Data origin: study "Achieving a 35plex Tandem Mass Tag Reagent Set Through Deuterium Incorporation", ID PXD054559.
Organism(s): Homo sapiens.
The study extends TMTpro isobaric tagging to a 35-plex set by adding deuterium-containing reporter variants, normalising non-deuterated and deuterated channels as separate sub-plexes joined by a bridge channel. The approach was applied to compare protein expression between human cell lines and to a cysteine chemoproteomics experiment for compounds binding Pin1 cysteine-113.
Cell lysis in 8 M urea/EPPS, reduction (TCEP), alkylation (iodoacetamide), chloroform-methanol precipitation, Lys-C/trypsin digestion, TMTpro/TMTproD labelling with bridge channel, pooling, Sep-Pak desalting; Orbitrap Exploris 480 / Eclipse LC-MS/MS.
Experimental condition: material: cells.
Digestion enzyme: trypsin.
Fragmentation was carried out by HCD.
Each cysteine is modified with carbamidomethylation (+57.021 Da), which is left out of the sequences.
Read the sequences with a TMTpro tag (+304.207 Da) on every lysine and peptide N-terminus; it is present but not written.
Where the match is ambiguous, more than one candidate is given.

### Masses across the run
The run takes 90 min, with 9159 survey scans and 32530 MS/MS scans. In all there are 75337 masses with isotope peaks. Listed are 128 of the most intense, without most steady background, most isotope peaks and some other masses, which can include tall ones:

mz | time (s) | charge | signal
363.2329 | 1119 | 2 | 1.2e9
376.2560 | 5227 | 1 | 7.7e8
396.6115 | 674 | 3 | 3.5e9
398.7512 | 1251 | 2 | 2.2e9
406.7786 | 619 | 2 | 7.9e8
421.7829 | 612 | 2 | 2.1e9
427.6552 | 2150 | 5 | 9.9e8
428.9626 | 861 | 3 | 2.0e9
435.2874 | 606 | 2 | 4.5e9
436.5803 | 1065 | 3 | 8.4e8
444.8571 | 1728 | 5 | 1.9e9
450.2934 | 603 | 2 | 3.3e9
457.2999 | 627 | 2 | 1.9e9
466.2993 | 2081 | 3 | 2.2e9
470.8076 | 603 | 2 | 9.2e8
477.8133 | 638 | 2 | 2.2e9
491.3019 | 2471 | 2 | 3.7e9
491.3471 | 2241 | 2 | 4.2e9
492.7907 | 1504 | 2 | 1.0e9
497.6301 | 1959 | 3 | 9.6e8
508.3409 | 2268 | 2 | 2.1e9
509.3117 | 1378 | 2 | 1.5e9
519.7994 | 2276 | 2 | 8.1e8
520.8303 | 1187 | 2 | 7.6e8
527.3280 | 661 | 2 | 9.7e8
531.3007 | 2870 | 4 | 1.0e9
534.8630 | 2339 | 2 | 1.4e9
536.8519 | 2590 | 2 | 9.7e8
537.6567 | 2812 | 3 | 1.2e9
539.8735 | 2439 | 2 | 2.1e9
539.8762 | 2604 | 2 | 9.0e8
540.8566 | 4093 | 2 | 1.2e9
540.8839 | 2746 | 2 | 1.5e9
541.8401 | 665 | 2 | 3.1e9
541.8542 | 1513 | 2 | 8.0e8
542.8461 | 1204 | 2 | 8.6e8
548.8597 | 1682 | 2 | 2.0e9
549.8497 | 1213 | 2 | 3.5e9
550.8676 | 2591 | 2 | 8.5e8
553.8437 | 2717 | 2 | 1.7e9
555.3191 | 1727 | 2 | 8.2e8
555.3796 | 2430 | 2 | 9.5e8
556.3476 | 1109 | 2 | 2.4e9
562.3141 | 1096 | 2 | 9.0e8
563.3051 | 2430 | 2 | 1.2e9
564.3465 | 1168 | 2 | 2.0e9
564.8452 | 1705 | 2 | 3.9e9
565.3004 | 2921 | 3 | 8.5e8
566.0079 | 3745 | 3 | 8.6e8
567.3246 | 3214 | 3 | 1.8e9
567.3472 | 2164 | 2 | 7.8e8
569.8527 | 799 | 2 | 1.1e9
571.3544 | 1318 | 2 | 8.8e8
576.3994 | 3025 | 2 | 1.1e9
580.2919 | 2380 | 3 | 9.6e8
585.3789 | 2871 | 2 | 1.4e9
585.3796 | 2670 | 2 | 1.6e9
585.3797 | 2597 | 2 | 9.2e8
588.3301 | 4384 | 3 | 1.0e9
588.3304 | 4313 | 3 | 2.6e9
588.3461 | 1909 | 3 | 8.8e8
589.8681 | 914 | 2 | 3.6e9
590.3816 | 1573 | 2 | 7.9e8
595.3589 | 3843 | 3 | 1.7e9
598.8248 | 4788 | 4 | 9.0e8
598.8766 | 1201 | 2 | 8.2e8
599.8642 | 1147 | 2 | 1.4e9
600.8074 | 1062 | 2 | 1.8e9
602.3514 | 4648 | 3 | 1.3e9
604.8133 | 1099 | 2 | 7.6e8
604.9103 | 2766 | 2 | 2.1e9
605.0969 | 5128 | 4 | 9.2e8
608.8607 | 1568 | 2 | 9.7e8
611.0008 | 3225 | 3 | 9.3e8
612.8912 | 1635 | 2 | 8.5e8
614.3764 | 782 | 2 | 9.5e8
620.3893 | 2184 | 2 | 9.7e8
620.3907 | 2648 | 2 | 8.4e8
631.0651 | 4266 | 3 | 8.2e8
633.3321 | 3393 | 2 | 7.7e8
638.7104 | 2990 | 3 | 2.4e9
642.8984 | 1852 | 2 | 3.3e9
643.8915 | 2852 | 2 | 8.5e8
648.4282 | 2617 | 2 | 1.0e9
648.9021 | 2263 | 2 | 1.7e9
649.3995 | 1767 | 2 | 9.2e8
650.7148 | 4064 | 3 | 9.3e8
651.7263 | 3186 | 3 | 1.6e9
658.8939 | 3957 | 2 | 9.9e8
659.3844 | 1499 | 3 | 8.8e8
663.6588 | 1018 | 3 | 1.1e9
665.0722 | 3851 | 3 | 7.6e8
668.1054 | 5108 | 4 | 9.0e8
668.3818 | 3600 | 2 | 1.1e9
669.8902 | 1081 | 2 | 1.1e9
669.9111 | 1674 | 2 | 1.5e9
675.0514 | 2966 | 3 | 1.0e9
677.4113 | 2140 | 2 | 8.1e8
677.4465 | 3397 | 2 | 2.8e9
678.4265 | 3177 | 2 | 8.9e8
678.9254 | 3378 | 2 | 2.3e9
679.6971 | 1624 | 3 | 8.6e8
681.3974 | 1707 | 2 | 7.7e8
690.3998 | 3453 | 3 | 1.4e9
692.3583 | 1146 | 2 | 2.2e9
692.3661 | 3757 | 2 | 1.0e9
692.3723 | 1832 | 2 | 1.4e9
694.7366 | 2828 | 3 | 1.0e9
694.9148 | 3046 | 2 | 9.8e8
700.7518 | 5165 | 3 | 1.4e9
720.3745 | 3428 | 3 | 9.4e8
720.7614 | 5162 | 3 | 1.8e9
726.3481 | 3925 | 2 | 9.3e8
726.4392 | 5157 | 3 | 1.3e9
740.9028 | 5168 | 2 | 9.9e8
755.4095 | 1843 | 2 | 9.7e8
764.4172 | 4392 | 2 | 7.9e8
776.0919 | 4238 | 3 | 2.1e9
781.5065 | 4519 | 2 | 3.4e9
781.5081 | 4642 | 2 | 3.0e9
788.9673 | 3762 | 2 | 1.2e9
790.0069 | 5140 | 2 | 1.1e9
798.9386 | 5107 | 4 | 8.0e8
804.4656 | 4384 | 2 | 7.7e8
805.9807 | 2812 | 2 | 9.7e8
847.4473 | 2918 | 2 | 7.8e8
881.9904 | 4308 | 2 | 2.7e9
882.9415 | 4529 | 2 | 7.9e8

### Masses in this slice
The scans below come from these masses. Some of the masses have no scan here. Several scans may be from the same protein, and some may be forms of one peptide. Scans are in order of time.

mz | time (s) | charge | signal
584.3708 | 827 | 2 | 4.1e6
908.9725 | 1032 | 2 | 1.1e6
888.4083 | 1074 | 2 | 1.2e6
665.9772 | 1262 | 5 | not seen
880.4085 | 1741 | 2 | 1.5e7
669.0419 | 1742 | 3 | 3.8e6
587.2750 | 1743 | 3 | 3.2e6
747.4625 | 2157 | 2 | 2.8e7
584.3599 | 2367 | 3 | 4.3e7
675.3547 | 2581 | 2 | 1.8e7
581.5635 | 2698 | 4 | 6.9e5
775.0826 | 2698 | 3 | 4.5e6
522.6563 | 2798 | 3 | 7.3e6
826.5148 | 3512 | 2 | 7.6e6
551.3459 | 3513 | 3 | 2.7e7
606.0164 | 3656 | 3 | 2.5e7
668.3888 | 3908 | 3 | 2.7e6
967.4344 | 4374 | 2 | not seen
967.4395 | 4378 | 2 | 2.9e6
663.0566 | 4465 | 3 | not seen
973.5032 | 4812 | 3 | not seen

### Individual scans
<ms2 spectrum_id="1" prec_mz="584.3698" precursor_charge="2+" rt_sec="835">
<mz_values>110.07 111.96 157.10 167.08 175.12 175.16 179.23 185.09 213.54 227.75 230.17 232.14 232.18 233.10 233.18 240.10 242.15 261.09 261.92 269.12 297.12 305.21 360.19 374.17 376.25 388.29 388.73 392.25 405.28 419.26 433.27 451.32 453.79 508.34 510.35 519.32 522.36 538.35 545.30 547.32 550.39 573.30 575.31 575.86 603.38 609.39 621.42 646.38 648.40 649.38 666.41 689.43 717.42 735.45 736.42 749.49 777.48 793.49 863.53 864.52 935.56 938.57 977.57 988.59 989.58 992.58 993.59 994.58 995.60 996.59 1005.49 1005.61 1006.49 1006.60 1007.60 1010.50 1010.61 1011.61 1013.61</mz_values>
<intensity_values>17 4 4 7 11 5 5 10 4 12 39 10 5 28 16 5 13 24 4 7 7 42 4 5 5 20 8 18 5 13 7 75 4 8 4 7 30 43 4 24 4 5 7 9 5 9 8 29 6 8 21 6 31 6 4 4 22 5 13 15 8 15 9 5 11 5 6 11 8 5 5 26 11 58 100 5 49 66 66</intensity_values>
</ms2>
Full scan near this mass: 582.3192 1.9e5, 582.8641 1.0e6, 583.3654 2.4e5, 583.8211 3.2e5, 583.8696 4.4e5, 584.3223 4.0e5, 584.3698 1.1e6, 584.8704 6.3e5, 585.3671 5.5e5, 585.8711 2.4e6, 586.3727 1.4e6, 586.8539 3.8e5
Match: unknown

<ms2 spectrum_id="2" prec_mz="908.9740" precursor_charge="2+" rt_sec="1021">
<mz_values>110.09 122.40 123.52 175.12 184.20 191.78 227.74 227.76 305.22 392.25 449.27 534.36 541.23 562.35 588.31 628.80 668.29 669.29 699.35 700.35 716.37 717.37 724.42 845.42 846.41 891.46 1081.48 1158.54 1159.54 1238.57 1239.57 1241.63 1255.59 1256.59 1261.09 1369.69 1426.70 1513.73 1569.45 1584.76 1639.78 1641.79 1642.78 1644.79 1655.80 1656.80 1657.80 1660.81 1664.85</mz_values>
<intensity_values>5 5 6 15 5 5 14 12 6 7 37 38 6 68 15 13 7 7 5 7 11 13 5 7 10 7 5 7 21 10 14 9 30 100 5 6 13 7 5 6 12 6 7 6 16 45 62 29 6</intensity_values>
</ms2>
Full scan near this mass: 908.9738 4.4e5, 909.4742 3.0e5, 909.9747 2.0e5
Match: SGLPPSEEQPTSQR (99%)
Explained peaks: 175.12 (y1); 305.22 (intact tag); 392.25 (b1); 449.27 (b2); 534.36 (a3); 562.35 (b3); 588.31 (y5); 668.29 (internal-PPSEEQ); 699.35 (y6-17); 716.37 (y6); 845.42 (y7); 1158.54 (y10); 1238.57 (y11-17); 1239.57 (y11-17 isotope); 1255.59 (y11)

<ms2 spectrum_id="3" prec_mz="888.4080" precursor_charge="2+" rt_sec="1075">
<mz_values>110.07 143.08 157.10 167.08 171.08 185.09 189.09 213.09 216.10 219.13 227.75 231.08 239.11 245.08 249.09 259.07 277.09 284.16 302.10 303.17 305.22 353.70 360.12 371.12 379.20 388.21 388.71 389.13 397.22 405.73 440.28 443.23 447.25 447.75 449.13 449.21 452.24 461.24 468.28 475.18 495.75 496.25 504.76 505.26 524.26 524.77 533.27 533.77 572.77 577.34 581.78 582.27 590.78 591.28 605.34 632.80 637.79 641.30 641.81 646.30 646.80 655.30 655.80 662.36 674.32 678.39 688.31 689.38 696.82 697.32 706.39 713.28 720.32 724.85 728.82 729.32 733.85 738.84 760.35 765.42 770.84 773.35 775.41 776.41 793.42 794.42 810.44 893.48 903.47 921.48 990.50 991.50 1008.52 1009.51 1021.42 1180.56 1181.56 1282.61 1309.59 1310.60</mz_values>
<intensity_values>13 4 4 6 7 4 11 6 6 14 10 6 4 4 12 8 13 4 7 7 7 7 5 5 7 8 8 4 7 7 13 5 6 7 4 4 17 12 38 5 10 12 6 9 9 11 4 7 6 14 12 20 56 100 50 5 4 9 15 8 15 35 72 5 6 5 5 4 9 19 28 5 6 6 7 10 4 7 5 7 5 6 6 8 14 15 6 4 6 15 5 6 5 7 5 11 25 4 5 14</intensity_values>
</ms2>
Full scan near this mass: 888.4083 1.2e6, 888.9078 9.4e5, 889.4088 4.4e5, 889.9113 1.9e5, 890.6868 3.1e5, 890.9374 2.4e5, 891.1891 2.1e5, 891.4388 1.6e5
Match: YHTSQSGDEM[Oxidation]TSL (99%)
Explained peaks: 110.07 (immonium H); 171.08 (internal-TS-18); 189.09 (internal-TS); 216.10 (internal-SQ); 219.13 (y2); 231.08 (internal-M[Oxidation]T-18); 239.11 (internal-HT); 245.08 (internal-DE); 249.09 (internal-M[Oxidation]T); 259.07 (internal-EM[Oxidation]-18); 277.09 (internal-EM[Oxidation]); 302.10 (internal-GDE); 305.22 (intact tag); 389.13 (internal-SGDE); 440.28 (a1); 449.13 (internal-GDEM[Oxidation]); 449.21 (y4-18); 468.28 (b1); 495.75 (b6-18^2+); 496.25 (b6-18^2+ isotope); 504.76 (b6^2+); 524.26 (b7-18^2+); 524.77 (b7-18^2+ isotope); 533.27 (b7^2+); 577.34 (a2); 581.78 (b8-18^2+); 582.27 (b8-17^2+); 590.78 (b8^2+); 605.34 (b2); 646.30 (b9-18^2+); 646.80 (b9-17^2+); 655.30 (b9^2+); 678.39 (a3); 706.39 (b3); 720.32 (b10-17^2+); 728.82 (b10^2+); 729.32 (b10^2+ isotope); 765.42 (a4); 770.84 (b11-17^2+); 775.41 (b4-18); 793.42 (b4); 893.48 (a5); 903.47 (b5-18); 921.48 (b5); 990.50 (b6-18); 991.50 (b6-18 isotope); 1008.52 (b6); 1180.56 (b8); 1309.59 (b9)

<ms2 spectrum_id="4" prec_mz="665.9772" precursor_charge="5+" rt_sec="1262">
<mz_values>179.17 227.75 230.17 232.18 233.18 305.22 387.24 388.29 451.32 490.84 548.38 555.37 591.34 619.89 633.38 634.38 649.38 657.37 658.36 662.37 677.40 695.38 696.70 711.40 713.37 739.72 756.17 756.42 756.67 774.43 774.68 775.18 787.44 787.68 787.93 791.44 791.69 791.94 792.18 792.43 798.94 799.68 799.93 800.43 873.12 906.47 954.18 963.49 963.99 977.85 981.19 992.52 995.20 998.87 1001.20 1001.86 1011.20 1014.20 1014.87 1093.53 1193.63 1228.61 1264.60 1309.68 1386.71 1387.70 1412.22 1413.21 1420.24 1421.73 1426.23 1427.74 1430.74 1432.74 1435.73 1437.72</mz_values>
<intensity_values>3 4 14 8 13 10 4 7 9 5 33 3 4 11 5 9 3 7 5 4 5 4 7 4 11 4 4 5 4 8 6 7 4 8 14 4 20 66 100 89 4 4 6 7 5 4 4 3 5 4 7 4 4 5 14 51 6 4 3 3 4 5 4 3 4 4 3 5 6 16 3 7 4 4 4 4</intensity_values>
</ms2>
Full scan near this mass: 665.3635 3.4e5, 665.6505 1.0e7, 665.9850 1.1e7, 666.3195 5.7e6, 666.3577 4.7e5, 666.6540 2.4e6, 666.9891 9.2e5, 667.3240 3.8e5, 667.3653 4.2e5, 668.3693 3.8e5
Match: GEKEEEDKDDEEKPK (90%)
Explained peaks: 305.22 (intact tag); 451.32 (y1); 490.84 (y3^2+); 548.38 (y2); 555.37 (y4^2+); 591.34 (b5^2+); 619.89 (y5^2+); 634.38 (y8^3+); 658.36 (b9^3+); 662.37 (p-18^5+); 677.40 (y6^2+); 696.70 (b10^3+); 713.37 (b7^2+); 739.72 (b11^3+); 1193.63 (y12-17^2+)

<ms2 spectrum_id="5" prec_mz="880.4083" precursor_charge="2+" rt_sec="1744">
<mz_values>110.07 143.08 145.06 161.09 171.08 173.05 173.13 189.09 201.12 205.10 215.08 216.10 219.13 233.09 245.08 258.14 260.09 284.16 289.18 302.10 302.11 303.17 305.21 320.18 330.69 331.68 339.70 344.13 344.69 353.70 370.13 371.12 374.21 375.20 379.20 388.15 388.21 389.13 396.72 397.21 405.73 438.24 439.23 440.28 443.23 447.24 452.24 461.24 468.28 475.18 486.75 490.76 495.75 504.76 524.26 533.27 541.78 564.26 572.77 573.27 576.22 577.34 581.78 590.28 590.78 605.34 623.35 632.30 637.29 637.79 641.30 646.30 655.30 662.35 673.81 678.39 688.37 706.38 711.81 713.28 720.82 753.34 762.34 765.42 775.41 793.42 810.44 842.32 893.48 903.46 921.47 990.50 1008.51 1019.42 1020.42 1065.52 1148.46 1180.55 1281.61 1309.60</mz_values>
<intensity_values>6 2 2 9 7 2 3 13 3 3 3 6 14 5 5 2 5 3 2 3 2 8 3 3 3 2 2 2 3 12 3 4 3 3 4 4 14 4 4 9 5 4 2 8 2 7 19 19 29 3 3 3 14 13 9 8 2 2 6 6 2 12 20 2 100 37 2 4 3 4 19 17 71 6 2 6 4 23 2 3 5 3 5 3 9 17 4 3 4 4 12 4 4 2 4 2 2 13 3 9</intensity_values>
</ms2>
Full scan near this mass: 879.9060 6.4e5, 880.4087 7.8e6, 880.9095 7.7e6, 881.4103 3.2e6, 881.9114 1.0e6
Relative to scan 3, the neutral mass is about 16.00 Da lighter. Shared peaks include scan 3's b6, b6^2+, b7^2+, b8, b8^2+, b9, b9^2+ and y2. Moved by the same mass, divided by the ion's charge: that scan's b10^2+ to 720.82.
Match: YHTSQSGDEMTSL (99%)
Explained peaks: 110.07 (immonium H); 145.06 (internal-SG); 161.09 (internal-TS-28); 171.08 (internal-TS-18); 173.05 (internal-GD); 189.09 (internal-TS); 201.12 (y2-18); 205.10 (internal-MT-28); 215.08 (internal-MT-18); 216.10 (internal-SQ); 219.13 (y2); 233.09 (internal-MT); 245.08 (internal-DE); 260.09 (internal-SGD); 302.10 (internal-GDE); 305.21 (intact tag); 320.18 (y3); 388.15 (internal-QSGD); 389.13 (internal-SGDE); 440.28 (a1); 468.28 (b1); 495.75 (b6-18^2+); 504.76 (b6^2+); 524.26 (b7-18^2+); 533.27 (b7^2+); 577.34 (a2); 581.78 (b8-18^2+); 590.78 (b8^2+); 605.34 (b2); 646.30 (b9-18^2+); 655.30 (b9^2+); 678.39 (a3); 688.37 (b3-18); 706.38 (b3); 711.81 (b10-18^2+); 720.82 (b10^2+); 762.34 (b11-18^2+); 765.42 (a4); 775.41 (b4-18); 793.42 (b4); 893.48 (a5); 903.46 (b5-18); 921.47 (b5); 990.50 (b6-18); 1008.51 (b6); 1065.52 (b7); 1180.55 (b8); 1281.61 (a9); 1309.60 (b9)

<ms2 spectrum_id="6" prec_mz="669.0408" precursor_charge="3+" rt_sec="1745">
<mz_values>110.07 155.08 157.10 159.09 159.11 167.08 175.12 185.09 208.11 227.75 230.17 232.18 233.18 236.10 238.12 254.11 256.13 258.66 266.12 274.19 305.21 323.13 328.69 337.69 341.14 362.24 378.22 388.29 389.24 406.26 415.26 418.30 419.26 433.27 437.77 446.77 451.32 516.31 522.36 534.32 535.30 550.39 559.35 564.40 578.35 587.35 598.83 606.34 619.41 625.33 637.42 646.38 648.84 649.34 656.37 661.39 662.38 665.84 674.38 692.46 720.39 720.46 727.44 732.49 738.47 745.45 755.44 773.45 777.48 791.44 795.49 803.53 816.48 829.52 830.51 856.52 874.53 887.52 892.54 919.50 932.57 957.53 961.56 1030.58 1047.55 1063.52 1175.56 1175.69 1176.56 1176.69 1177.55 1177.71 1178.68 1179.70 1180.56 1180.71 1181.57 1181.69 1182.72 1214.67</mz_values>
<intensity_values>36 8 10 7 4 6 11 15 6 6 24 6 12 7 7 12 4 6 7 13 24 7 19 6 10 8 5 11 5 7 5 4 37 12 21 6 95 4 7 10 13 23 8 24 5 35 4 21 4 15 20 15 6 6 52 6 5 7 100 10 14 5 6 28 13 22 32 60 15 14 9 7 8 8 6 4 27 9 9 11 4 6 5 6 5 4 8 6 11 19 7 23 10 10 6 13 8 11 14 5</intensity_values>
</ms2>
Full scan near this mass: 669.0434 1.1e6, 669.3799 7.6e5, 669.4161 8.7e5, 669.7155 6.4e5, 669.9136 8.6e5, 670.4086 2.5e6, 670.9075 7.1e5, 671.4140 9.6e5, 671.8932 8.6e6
Match: QTWAQQEHQLK (99%)
Explained peaks: 110.07 (immonium H); 159.09 (immonium W); 305.21 (intact tag); 415.26 (y4^2+); 433.27 (b1); 451.32 (y1); 516.31 (b2-18); 534.32 (b2); 535.30 (y6-17^2+); 564.40 (y2); 598.83 (y7-18^2+); 692.46 (y3); 720.39 (b3); 791.44 (b4); 829.52 (y4); 919.50 (b5); 1047.55 (b6); 1214.67 (y7)

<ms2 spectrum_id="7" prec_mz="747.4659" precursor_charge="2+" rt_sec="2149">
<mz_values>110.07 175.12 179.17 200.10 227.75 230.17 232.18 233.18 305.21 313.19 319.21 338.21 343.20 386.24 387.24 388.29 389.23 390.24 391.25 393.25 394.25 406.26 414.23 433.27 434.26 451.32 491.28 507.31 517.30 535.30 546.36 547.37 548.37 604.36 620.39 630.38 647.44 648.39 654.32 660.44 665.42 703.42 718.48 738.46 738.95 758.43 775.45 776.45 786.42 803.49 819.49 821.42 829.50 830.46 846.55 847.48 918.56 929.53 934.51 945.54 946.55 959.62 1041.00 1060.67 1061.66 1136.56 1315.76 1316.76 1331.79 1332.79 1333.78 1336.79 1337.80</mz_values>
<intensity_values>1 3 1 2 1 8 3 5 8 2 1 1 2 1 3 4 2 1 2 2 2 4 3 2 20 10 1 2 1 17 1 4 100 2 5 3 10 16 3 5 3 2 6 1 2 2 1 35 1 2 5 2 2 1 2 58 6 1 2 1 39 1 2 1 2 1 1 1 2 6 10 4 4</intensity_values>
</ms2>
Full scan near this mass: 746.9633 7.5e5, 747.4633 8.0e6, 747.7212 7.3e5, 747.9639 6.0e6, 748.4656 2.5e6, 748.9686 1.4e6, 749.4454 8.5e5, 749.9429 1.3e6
Match: ETLQAVPK (99%)
Explained peaks: 200.10 (internal-QA); 305.21 (intact tag); 313.19 (internal-LQA); 343.20 (internal-TLQ); 406.26 (a1); 414.23 (internal-TLQA); 434.26 (b1); 451.32 (y1); 507.31 (a2); 517.30 (b2-18); 535.30 (b2); 548.37 (y2); 620.39 (a3); 630.38 (b3-18); 647.44 (y3); 648.39 (b3); 718.48 (y4); 738.46 (p-18^2+); 738.95 (p-17^2+); 758.43 (b4-18); 776.45 (b4); 819.49 (a5); 829.50 (y5-17); 830.46 (b5-17); 847.48 (b5); 918.56 (a6); 929.53 (b6-17); 946.55 (b6); 959.62 (y6); 1060.67 (y7); 1061.66 (y7 isotope)

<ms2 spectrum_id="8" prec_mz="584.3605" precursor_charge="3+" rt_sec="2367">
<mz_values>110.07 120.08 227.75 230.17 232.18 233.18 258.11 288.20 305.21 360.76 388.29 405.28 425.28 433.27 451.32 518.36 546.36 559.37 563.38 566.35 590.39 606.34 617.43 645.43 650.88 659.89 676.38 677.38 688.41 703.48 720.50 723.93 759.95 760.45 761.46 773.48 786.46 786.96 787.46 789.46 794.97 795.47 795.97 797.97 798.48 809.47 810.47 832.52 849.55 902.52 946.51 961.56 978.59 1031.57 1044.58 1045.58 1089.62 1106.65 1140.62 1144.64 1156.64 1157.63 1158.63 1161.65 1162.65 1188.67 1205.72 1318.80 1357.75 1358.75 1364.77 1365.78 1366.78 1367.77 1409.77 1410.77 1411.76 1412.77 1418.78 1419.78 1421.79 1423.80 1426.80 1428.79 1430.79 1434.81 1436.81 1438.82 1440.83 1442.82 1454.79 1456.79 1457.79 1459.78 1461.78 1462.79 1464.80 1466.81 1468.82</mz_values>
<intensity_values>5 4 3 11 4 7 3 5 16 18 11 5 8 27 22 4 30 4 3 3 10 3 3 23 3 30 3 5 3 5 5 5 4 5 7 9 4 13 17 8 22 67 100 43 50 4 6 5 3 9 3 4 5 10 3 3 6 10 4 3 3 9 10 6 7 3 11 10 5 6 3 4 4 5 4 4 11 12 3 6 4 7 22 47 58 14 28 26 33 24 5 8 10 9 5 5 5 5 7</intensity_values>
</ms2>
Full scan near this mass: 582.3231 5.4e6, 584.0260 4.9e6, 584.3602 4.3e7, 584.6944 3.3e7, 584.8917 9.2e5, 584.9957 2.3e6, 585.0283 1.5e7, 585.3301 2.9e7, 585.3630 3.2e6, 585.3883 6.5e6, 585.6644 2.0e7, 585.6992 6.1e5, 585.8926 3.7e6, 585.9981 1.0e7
Match: QLVQEELRK (99%)
Explained peaks: 305.21 (intact tag); 360.76 (y3^2+); 405.28 (a1); 425.28 (y4^2+); 433.27 (b1); 451.32 (y1); 518.36 (a2); 546.36 (b2); 590.39 (y2-17); 617.43 (a3); 645.43 (b3); 650.88 (b8^2+); 703.48 (y3-17); 720.50 (y3); 773.48 (b4); 832.52 (y4-17); 849.55 (y4); 902.52 (b5); 961.56 (y5-17); 978.59 (y5); 1031.57 (b6); 1089.62 (y6-17); 1106.65 (y6); 1144.64 (b7); 1205.72 (y7); 1318.80 (y8)

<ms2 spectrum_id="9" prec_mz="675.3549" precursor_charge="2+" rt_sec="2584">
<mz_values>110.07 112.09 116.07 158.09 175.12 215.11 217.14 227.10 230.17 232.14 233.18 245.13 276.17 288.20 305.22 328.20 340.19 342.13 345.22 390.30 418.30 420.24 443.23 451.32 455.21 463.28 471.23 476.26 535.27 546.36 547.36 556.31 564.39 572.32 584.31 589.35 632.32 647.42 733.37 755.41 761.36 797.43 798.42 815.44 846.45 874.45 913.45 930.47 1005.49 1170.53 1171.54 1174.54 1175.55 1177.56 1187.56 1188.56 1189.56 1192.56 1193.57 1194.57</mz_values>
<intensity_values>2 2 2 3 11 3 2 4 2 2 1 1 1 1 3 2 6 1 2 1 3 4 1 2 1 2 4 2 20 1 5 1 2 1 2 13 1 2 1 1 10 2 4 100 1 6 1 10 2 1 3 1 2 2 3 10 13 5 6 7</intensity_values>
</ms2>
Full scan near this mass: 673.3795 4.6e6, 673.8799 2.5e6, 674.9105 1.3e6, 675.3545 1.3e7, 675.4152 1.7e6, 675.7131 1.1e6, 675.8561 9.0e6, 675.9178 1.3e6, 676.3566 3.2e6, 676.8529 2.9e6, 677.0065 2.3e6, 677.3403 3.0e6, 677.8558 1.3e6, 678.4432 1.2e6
Match: DDPELMLGR (99%)
Explained peaks: 112.09 (immonium R-17); 158.09 (y1-17); 175.12 (y1); 215.11 (y2-17); 217.14 (internal-LM-28); 227.10 (internal-PE); 232.14 (y2); 245.13 (internal-LM); 305.22 (intact tag); 328.20 (y3-17); 340.19 (internal-PEL); 342.13 (internal-DPE); 345.22 (y3); 420.24 (b1); 455.21 (internal-DPEL); 471.23 (internal-PELM); 476.26 (y4); 535.27 (b2); 572.32 (y5-17); 584.31 (internal-PELML); 589.35 (y5); 632.32 (b3); 733.37 (a4); 761.36 (b4); 797.43 (y7-18); 798.42 (y7-17); 815.44 (y7); 846.45 (a5); 874.45 (b5); 913.45 (y8-17); 930.47 (y8); 1005.49 (b6)

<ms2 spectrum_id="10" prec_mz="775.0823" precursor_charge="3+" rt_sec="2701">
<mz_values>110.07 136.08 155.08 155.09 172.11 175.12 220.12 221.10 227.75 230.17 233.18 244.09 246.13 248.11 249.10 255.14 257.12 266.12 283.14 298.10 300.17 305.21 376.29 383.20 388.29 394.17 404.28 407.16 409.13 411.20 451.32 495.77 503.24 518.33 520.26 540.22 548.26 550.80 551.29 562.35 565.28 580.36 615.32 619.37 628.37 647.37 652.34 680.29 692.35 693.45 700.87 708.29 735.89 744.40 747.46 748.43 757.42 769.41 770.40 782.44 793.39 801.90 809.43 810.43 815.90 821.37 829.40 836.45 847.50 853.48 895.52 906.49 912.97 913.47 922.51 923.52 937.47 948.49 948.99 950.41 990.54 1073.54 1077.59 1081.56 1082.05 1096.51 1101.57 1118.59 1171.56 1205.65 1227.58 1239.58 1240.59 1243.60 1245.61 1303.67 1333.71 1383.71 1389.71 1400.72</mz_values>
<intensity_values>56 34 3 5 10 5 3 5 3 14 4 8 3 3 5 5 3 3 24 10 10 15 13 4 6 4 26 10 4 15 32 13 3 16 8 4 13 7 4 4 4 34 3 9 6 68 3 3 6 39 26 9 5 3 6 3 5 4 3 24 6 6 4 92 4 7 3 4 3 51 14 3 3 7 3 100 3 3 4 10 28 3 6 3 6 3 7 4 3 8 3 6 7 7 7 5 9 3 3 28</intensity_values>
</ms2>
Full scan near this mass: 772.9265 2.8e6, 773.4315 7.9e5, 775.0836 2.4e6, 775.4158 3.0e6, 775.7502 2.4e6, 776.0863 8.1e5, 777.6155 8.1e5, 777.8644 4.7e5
Match: VNEYLPGQQHCLEK (99%)
Explained peaks: 110.07 (immonium H); 136.08 (immonium Y); 155.08 (internal-PG); 244.09 (internal-NE); 257.12 (internal-QQ); 266.12 (internal-QH); 283.14 (internal-PGQ); 298.10 (internal-HC); 305.21 (intact tag); 376.29 (a1); 404.28 (b1); 407.16 (internal-NEY); 411.20 (internal-PGQQ); 451.32 (y1); 495.77 (y5^2+); 518.33 (b2); 540.22 (internal-HCLE); 548.26 (internal-PGQQH); 550.80 (y6-18^2+); 551.29 (y6-17^2+); 562.35 (y2-18); 580.36 (y2); 615.32 (y7-17^2+); 619.37 (a3); 647.37 (b3); 652.34 (y8^2+); 692.35 (y9-17^2+); 693.45 (y3); 700.87 (y9^2+); 708.29 (internal-PGQQHC); 735.89 (b10^2+); 769.41 (p-17^3+); 782.44 (a4); 810.43 (b4); 815.90 (b11^2+); 836.45 (y4-17); 853.48 (y4); 895.52 (a5); 906.49 (b5-17); 923.52 (b5); 990.54 (y5); 1077.59 (b7); 1101.57 (y6-17); 1118.59 (y6); 1205.65 (b8); 1303.67 (y8); 1333.71 (b9); 1383.71 (y9-17); 1400.72 (y9)

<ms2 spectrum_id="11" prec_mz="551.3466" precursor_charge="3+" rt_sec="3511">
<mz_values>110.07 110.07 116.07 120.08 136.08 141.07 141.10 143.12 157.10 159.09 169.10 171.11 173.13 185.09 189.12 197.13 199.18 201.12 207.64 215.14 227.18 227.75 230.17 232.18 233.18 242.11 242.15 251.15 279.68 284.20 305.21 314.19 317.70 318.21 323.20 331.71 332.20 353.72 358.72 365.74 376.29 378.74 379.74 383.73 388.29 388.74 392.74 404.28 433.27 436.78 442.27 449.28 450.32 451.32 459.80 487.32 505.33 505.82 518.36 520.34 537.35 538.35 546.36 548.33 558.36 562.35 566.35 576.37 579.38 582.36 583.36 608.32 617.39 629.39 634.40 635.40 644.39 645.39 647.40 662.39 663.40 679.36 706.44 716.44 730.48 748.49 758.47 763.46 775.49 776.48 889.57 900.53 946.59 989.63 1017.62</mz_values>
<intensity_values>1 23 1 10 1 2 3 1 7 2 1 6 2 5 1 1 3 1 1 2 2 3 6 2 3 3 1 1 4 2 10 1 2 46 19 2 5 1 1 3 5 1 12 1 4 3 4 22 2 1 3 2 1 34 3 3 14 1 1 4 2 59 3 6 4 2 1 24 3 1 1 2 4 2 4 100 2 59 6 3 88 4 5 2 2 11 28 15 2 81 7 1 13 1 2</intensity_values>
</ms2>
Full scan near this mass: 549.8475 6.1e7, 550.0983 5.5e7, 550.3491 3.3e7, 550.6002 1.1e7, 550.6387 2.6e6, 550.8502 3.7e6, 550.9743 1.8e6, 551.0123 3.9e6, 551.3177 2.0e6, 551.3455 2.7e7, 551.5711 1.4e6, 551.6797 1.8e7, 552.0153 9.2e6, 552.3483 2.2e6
Match: VTASLLGAPSK (99%)
Explained peaks: 141.10 (internal-AP-28); 143.12 (internal-LG-28); 157.10 (internal-PS-28); 169.10 (internal-AP); 171.11 (internal-LG); 173.13 (internal-SL-28); 185.09 (internal-PS); 199.18 (internal-LL-28); 201.12 (internal-SL); 227.18 (internal-LL); 242.15 (internal-LGA); 284.20 (internal-LLG); 305.21 (intact tag); 318.21 (y3^2+); 353.72 (y4^2+); 376.29 (a1); 404.28 (b1); 451.32 (y1); 487.32 (b2-18); 505.33 (b2); 520.34 (y2-18); 538.35 (y2); 558.36 (b3-18); 576.37 (b3); 617.39 (y3-18); 635.40 (y3); 645.39 (b4-18); 663.40 (b4); 706.44 (y4); 748.49 (a5); 758.47 (b5-18); 763.46 (y5); 776.48 (b5); 889.57 (b6); 946.59 (b7); 989.63 (y7); 1017.62 (b8)

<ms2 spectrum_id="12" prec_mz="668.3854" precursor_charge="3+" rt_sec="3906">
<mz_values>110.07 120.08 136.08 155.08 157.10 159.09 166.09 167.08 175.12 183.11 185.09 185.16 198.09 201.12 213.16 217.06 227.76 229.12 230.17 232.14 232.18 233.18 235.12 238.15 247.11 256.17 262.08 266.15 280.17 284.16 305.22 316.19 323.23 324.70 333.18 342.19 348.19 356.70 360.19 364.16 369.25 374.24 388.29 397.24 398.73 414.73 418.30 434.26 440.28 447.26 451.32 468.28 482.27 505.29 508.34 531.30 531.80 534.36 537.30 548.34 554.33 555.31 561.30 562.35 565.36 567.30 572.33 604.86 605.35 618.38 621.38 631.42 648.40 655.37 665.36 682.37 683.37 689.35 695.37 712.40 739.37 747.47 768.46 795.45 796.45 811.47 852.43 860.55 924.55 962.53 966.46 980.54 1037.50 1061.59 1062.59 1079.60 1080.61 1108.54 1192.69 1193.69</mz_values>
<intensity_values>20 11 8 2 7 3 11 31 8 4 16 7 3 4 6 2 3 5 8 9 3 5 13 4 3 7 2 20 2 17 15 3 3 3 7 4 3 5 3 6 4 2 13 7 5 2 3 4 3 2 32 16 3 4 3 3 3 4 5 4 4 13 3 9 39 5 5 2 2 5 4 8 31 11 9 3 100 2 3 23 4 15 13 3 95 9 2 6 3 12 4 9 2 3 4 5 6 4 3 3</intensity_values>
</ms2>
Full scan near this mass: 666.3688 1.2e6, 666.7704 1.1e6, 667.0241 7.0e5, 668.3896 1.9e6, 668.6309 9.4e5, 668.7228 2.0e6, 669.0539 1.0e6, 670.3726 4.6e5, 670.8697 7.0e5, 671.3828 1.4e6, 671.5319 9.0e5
Match: YSQIPSVLVM[Oxidation]NK (99%)
Explained peaks: 136.08 (immonium Y); 157.10 (internal-PS-28); 167.08 (internal-PS-18); 185.09 (internal-PS); 185.16 (internal-VL-28); 213.16 (internal-VL); 247.11 (internal-VM[Oxidation]); 262.08 (internal-M[Oxidation]N); 266.15 (internal-PSV-18); 284.16 (internal-PSV); 305.22 (intact tag); 324.70 (y3-64^2+); 348.19 (y3-17^2+); 356.70 (y3^2+); 360.19 (internal-LVM[Oxidation]); 397.24 (internal-IPSV); 440.28 (a1); 451.32 (y1); 468.28 (b1); 537.30 (b2-18); 548.34 (y2-17); 555.31 (b2); 565.36 (y2); 648.40 (y3-64); 655.37 (a3); 665.36 (b3-18); 683.37 (b3); 695.37 (y3-17); 712.40 (y3); 747.47 (y4-64); 768.46 (a4); 796.45 (b4); 811.47 (y4); 860.55 (y5-64); 924.55 (y5); 962.53 (b6-18); 980.54 (b6); 1061.59 (b7-18); 1062.59 (b7-18 isotope); 1079.60 (b7); 1080.61 (b7 isotope); 1192.69 (b8); 1193.69 (b8 isotope)

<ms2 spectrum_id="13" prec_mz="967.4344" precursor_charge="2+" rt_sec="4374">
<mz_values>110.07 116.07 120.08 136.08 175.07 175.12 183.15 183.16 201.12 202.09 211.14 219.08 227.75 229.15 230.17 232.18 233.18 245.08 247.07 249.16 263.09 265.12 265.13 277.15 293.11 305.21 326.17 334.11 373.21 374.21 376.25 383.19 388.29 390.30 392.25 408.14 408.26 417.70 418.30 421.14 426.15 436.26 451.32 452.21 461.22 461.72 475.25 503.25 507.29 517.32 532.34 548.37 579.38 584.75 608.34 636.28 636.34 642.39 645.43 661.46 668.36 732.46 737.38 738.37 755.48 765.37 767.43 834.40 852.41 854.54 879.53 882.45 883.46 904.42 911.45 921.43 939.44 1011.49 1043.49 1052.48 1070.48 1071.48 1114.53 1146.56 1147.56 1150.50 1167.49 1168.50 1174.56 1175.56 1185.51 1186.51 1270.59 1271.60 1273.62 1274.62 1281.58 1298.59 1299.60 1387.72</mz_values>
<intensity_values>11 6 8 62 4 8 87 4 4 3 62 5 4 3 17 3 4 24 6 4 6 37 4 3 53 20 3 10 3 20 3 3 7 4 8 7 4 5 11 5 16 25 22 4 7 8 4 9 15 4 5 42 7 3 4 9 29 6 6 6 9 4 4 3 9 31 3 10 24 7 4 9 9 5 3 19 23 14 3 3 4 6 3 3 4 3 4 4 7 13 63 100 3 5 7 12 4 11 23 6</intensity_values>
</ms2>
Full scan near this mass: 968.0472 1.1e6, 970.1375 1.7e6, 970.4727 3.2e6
Match: MAEESSMDLPIYED (90%)
Explained peaks: 136.08 (immonium Y); 245.08 (y2-18); 263.09 (y2); 305.21 (intact tag); 326.17 (internal-DLP); 334.11 (internal-SMD); 374.21 (internal-PIY); 408.14 (y3-18); 408.26 (a1); 421.14 (internal-SSMD); 426.15 (y3); 436.26 (b1); 503.25 (internal-PIYE); 507.29 (b2); 608.34 (a3); 636.28 (y5); 636.34 (b3); 737.38 (a4); 765.37 (b4); 834.40 (b5-18); 852.41 (b5); 911.45 (a6); 921.43 (b6-18); 939.44 (b6); 1052.48 (b7-18); 1070.48 (b7); 1167.49 (b8-18); 1185.51 (b8); 1270.59 (a9); 1298.59 (b9)

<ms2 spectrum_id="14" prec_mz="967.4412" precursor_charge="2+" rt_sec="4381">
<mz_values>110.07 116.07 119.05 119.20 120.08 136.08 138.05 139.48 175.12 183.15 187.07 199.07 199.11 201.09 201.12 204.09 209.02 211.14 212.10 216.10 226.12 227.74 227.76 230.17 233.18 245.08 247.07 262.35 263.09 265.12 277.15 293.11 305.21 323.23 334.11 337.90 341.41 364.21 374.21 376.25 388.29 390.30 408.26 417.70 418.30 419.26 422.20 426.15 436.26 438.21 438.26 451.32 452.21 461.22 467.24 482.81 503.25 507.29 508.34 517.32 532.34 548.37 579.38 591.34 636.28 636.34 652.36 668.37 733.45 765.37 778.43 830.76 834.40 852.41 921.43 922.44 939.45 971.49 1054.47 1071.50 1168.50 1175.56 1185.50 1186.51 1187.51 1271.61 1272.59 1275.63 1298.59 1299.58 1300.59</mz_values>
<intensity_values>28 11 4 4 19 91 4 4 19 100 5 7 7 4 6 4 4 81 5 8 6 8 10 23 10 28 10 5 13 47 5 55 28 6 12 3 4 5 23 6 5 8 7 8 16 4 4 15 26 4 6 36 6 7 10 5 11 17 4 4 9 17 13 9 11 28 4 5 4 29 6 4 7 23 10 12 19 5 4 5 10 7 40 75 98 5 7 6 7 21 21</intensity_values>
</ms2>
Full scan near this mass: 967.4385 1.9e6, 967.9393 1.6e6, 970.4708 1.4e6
Same precursor as scan 13 and at about the same time. The peaks in common include that scan's b4, b5, b6, b8, b9, y2, y3 and y5.
Match: MAEESSMDLPIYED (99%)
Explained peaks: 136.08 (immonium Y); 245.08 (y2-18); 263.09 (y2); 305.21 (intact tag); 334.11 (internal-SMD); 374.21 (internal-PIY); 408.26 (a1); 426.15 (y3); 436.26 (b1); 503.25 (internal-PIYE); 507.29 (b2); 636.28 (y5); 636.34 (b3); 765.37 (b4); 834.40 (b5-18); 852.41 (b5); 921.43 (b6-18); 939.45 (b6); 1185.50 (b8); 1298.59 (b9)

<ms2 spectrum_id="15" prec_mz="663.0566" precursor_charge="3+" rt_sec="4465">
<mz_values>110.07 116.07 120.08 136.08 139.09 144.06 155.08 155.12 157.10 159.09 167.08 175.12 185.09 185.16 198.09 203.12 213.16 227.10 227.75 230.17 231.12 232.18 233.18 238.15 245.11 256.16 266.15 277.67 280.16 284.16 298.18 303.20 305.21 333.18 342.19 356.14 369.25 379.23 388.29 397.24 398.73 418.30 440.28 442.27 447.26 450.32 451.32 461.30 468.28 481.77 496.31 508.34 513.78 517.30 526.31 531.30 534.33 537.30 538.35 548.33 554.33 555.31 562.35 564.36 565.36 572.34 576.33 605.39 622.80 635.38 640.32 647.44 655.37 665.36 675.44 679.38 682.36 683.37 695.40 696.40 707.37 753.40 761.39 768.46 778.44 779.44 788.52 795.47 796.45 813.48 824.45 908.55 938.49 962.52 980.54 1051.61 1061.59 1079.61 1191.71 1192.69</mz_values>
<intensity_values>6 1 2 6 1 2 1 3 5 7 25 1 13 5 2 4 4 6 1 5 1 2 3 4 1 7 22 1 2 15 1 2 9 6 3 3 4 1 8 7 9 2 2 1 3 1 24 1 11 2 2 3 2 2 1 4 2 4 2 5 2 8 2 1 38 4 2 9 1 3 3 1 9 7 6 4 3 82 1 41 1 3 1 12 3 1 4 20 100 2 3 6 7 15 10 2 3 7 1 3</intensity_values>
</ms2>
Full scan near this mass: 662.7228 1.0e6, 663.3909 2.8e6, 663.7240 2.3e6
Compared with scan 12, this peptide measures about 15.99 Da lighter. Shared peaks include that scan's b2, b3, b4, b6, b7, b8, y1 and y2. Moved by the same mass: scan 12's y3 to 696.40, y4 to 795.47, y5 to 908.55.
Match: YSQIPSVLVMNK (99%)
Explained peaks: 136.08 (immonium Y); 157.10 (internal-PS-28); 167.08 (internal-PS-18); 185.09 (internal-PS); 185.16 (internal-VL-28); 203.12 (internal-VM-28); 213.16 (internal-VL); 231.12 (internal-VM); 266.15 (internal-PSV-18); 280.16 (internal-IPS-18); 284.16 (internal-PSV); 298.18 (internal-IPS); 305.21 (intact tag); 397.24 (internal-IPSV); 440.28 (a1); 451.32 (y1); 468.28 (b1); 496.31 (internal-PSVLV); 537.30 (b2-18); 548.33 (y2-17); 555.31 (b2); 565.36 (y2); 655.37 (a3); 665.36 (b3-18); 679.38 (y3-17); 683.37 (b3); 696.40 (y3); 768.46 (a4); 778.44 (b4-18); 795.47 (y4); 796.45 (b4); 908.55 (y5); 962.52 (b6-18); 980.54 (b6); 1051.61 (a7); 1061.59 (b7-18); 1079.61 (b7); 1191.71 (y8); 1192.69 (b8)

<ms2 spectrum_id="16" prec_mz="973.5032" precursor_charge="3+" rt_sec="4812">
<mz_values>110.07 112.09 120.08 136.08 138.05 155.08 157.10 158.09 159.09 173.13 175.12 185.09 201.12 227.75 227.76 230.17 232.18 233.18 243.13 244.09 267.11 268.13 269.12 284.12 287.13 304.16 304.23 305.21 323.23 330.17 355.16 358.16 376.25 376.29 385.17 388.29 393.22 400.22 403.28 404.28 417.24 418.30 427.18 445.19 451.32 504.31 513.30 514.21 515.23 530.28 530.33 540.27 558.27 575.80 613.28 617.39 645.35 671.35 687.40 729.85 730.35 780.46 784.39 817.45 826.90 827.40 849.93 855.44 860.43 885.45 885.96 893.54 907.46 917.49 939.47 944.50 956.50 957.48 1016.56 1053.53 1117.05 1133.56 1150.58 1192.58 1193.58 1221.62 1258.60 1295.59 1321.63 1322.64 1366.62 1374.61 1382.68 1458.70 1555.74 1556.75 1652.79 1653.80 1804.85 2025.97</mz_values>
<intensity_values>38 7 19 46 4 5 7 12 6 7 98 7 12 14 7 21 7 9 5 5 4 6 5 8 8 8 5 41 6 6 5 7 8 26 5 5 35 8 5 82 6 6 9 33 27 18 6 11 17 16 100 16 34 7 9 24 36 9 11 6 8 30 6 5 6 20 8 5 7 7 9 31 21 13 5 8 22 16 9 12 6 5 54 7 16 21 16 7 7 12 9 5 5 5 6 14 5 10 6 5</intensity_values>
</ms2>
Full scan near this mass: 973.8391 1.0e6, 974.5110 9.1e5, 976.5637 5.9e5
Match: AQLYLPSTSPPHEGLDGFAQELSR isolated at M+1 (99%)
Explained peaks: 110.07 (immonium H); 112.09 (immonium R-17); 120.08 (immonium F); 136.08 (immonium Y); 158.09 (y1-17); 175.12 (y1); 305.21 (intact tag); 330.17 (internal-ELS); 376.25 (b1); 504.31 (b2); 617.39 (b3); 729.85 (y13^2+); 730.35 (y13^2+ isotope); 780.46 (b4); 826.90 (y15^2+); 827.40 (y15^2+ isotope); 893.54 (b5); 907.46 (y8); 1192.58 (y11); 1193.58 (y11 isotope); 1321.63 (y12); 1322.64 (y12 isotope); 1458.70 (y13); 1555.74 (y14); 1556.75 (y14 isotope); 1652.79 (y15); 1653.80 (y15 isotope)

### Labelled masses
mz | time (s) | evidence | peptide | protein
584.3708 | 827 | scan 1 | unknown | -
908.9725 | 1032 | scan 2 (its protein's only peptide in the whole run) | SGLPPSEEQPTSQR | ATP13A1 (rests on one peptide)
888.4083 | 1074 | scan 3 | YHTSQSGDEM[Oxidation]TSL | HSP90AB1
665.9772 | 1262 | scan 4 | GEKEEEDKDDEEKPK | HSP90AB1 (or a close relative)
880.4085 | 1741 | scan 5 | YHTSQSGDEMTSL | HSP90AB1
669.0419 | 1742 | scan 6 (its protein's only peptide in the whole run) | QTWAQQEHQLK | CNTROB (rests on one peptide)
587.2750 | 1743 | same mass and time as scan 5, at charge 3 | YHTSQSGDEMTSL | HSP90AB1
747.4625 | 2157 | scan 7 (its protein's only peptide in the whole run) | ETLQAVPK | POLRMT (rests on one peptide)
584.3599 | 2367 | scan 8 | QLVQEELRK | CDC42BPB
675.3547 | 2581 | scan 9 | DDPELMLGR | MTOR
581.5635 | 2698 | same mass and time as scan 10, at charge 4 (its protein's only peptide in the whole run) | VNEYLPGQQHCLEK | FARP2 (rests on one peptide)
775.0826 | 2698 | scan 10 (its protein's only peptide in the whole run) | VNEYLPGQQHCLEK | FARP2 (rests on one peptide)
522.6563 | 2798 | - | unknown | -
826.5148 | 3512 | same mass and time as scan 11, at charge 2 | VTASLLGAPSK | CDC42BPB
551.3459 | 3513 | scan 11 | VTASLLGAPSK | CDC42BPB
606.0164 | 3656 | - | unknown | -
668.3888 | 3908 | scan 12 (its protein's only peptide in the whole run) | YSQIPSVLVM[Oxidation]NK | ERAL1 (rests on one peptide)
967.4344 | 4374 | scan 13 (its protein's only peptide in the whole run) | MAEESSMDLPIYED | GCFC2 (rests on one peptide)
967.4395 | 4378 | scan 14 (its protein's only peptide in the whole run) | MAEESSMDLPIYED | GCFC2 (rests on one peptide)
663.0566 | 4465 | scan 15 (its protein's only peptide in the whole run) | YSQIPSVLVMNK | ERAL1 (rests on one peptide)
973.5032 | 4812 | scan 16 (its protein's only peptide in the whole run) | AQLYLPSTSPPHEGLDGFAQELSR isolated at M+1 | CNTROB (rests on one peptide)

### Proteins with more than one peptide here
- Scans 3, 4 and 5: 2 peptides of Heat shock protein HSP 90-beta (HSP90AB1, P08238). These scans cover residues 235-249 and 457-469 of its 724 residues. 1 of the peptides could also come from a close relative.
- Scans 6 and 16: 2 peptides of Centrobin (CNTROB, Q8N137). These scans cover residues 54-77 and 360-370 of its 903 residues.
- Scans 8 and 11: 2 peptides of Serine/threonine-protein kinase MRCK beta (CDC42BPB, Q9Y5S2). These scans cover residues 891-899 and 1178-1188 of its 1711 residues.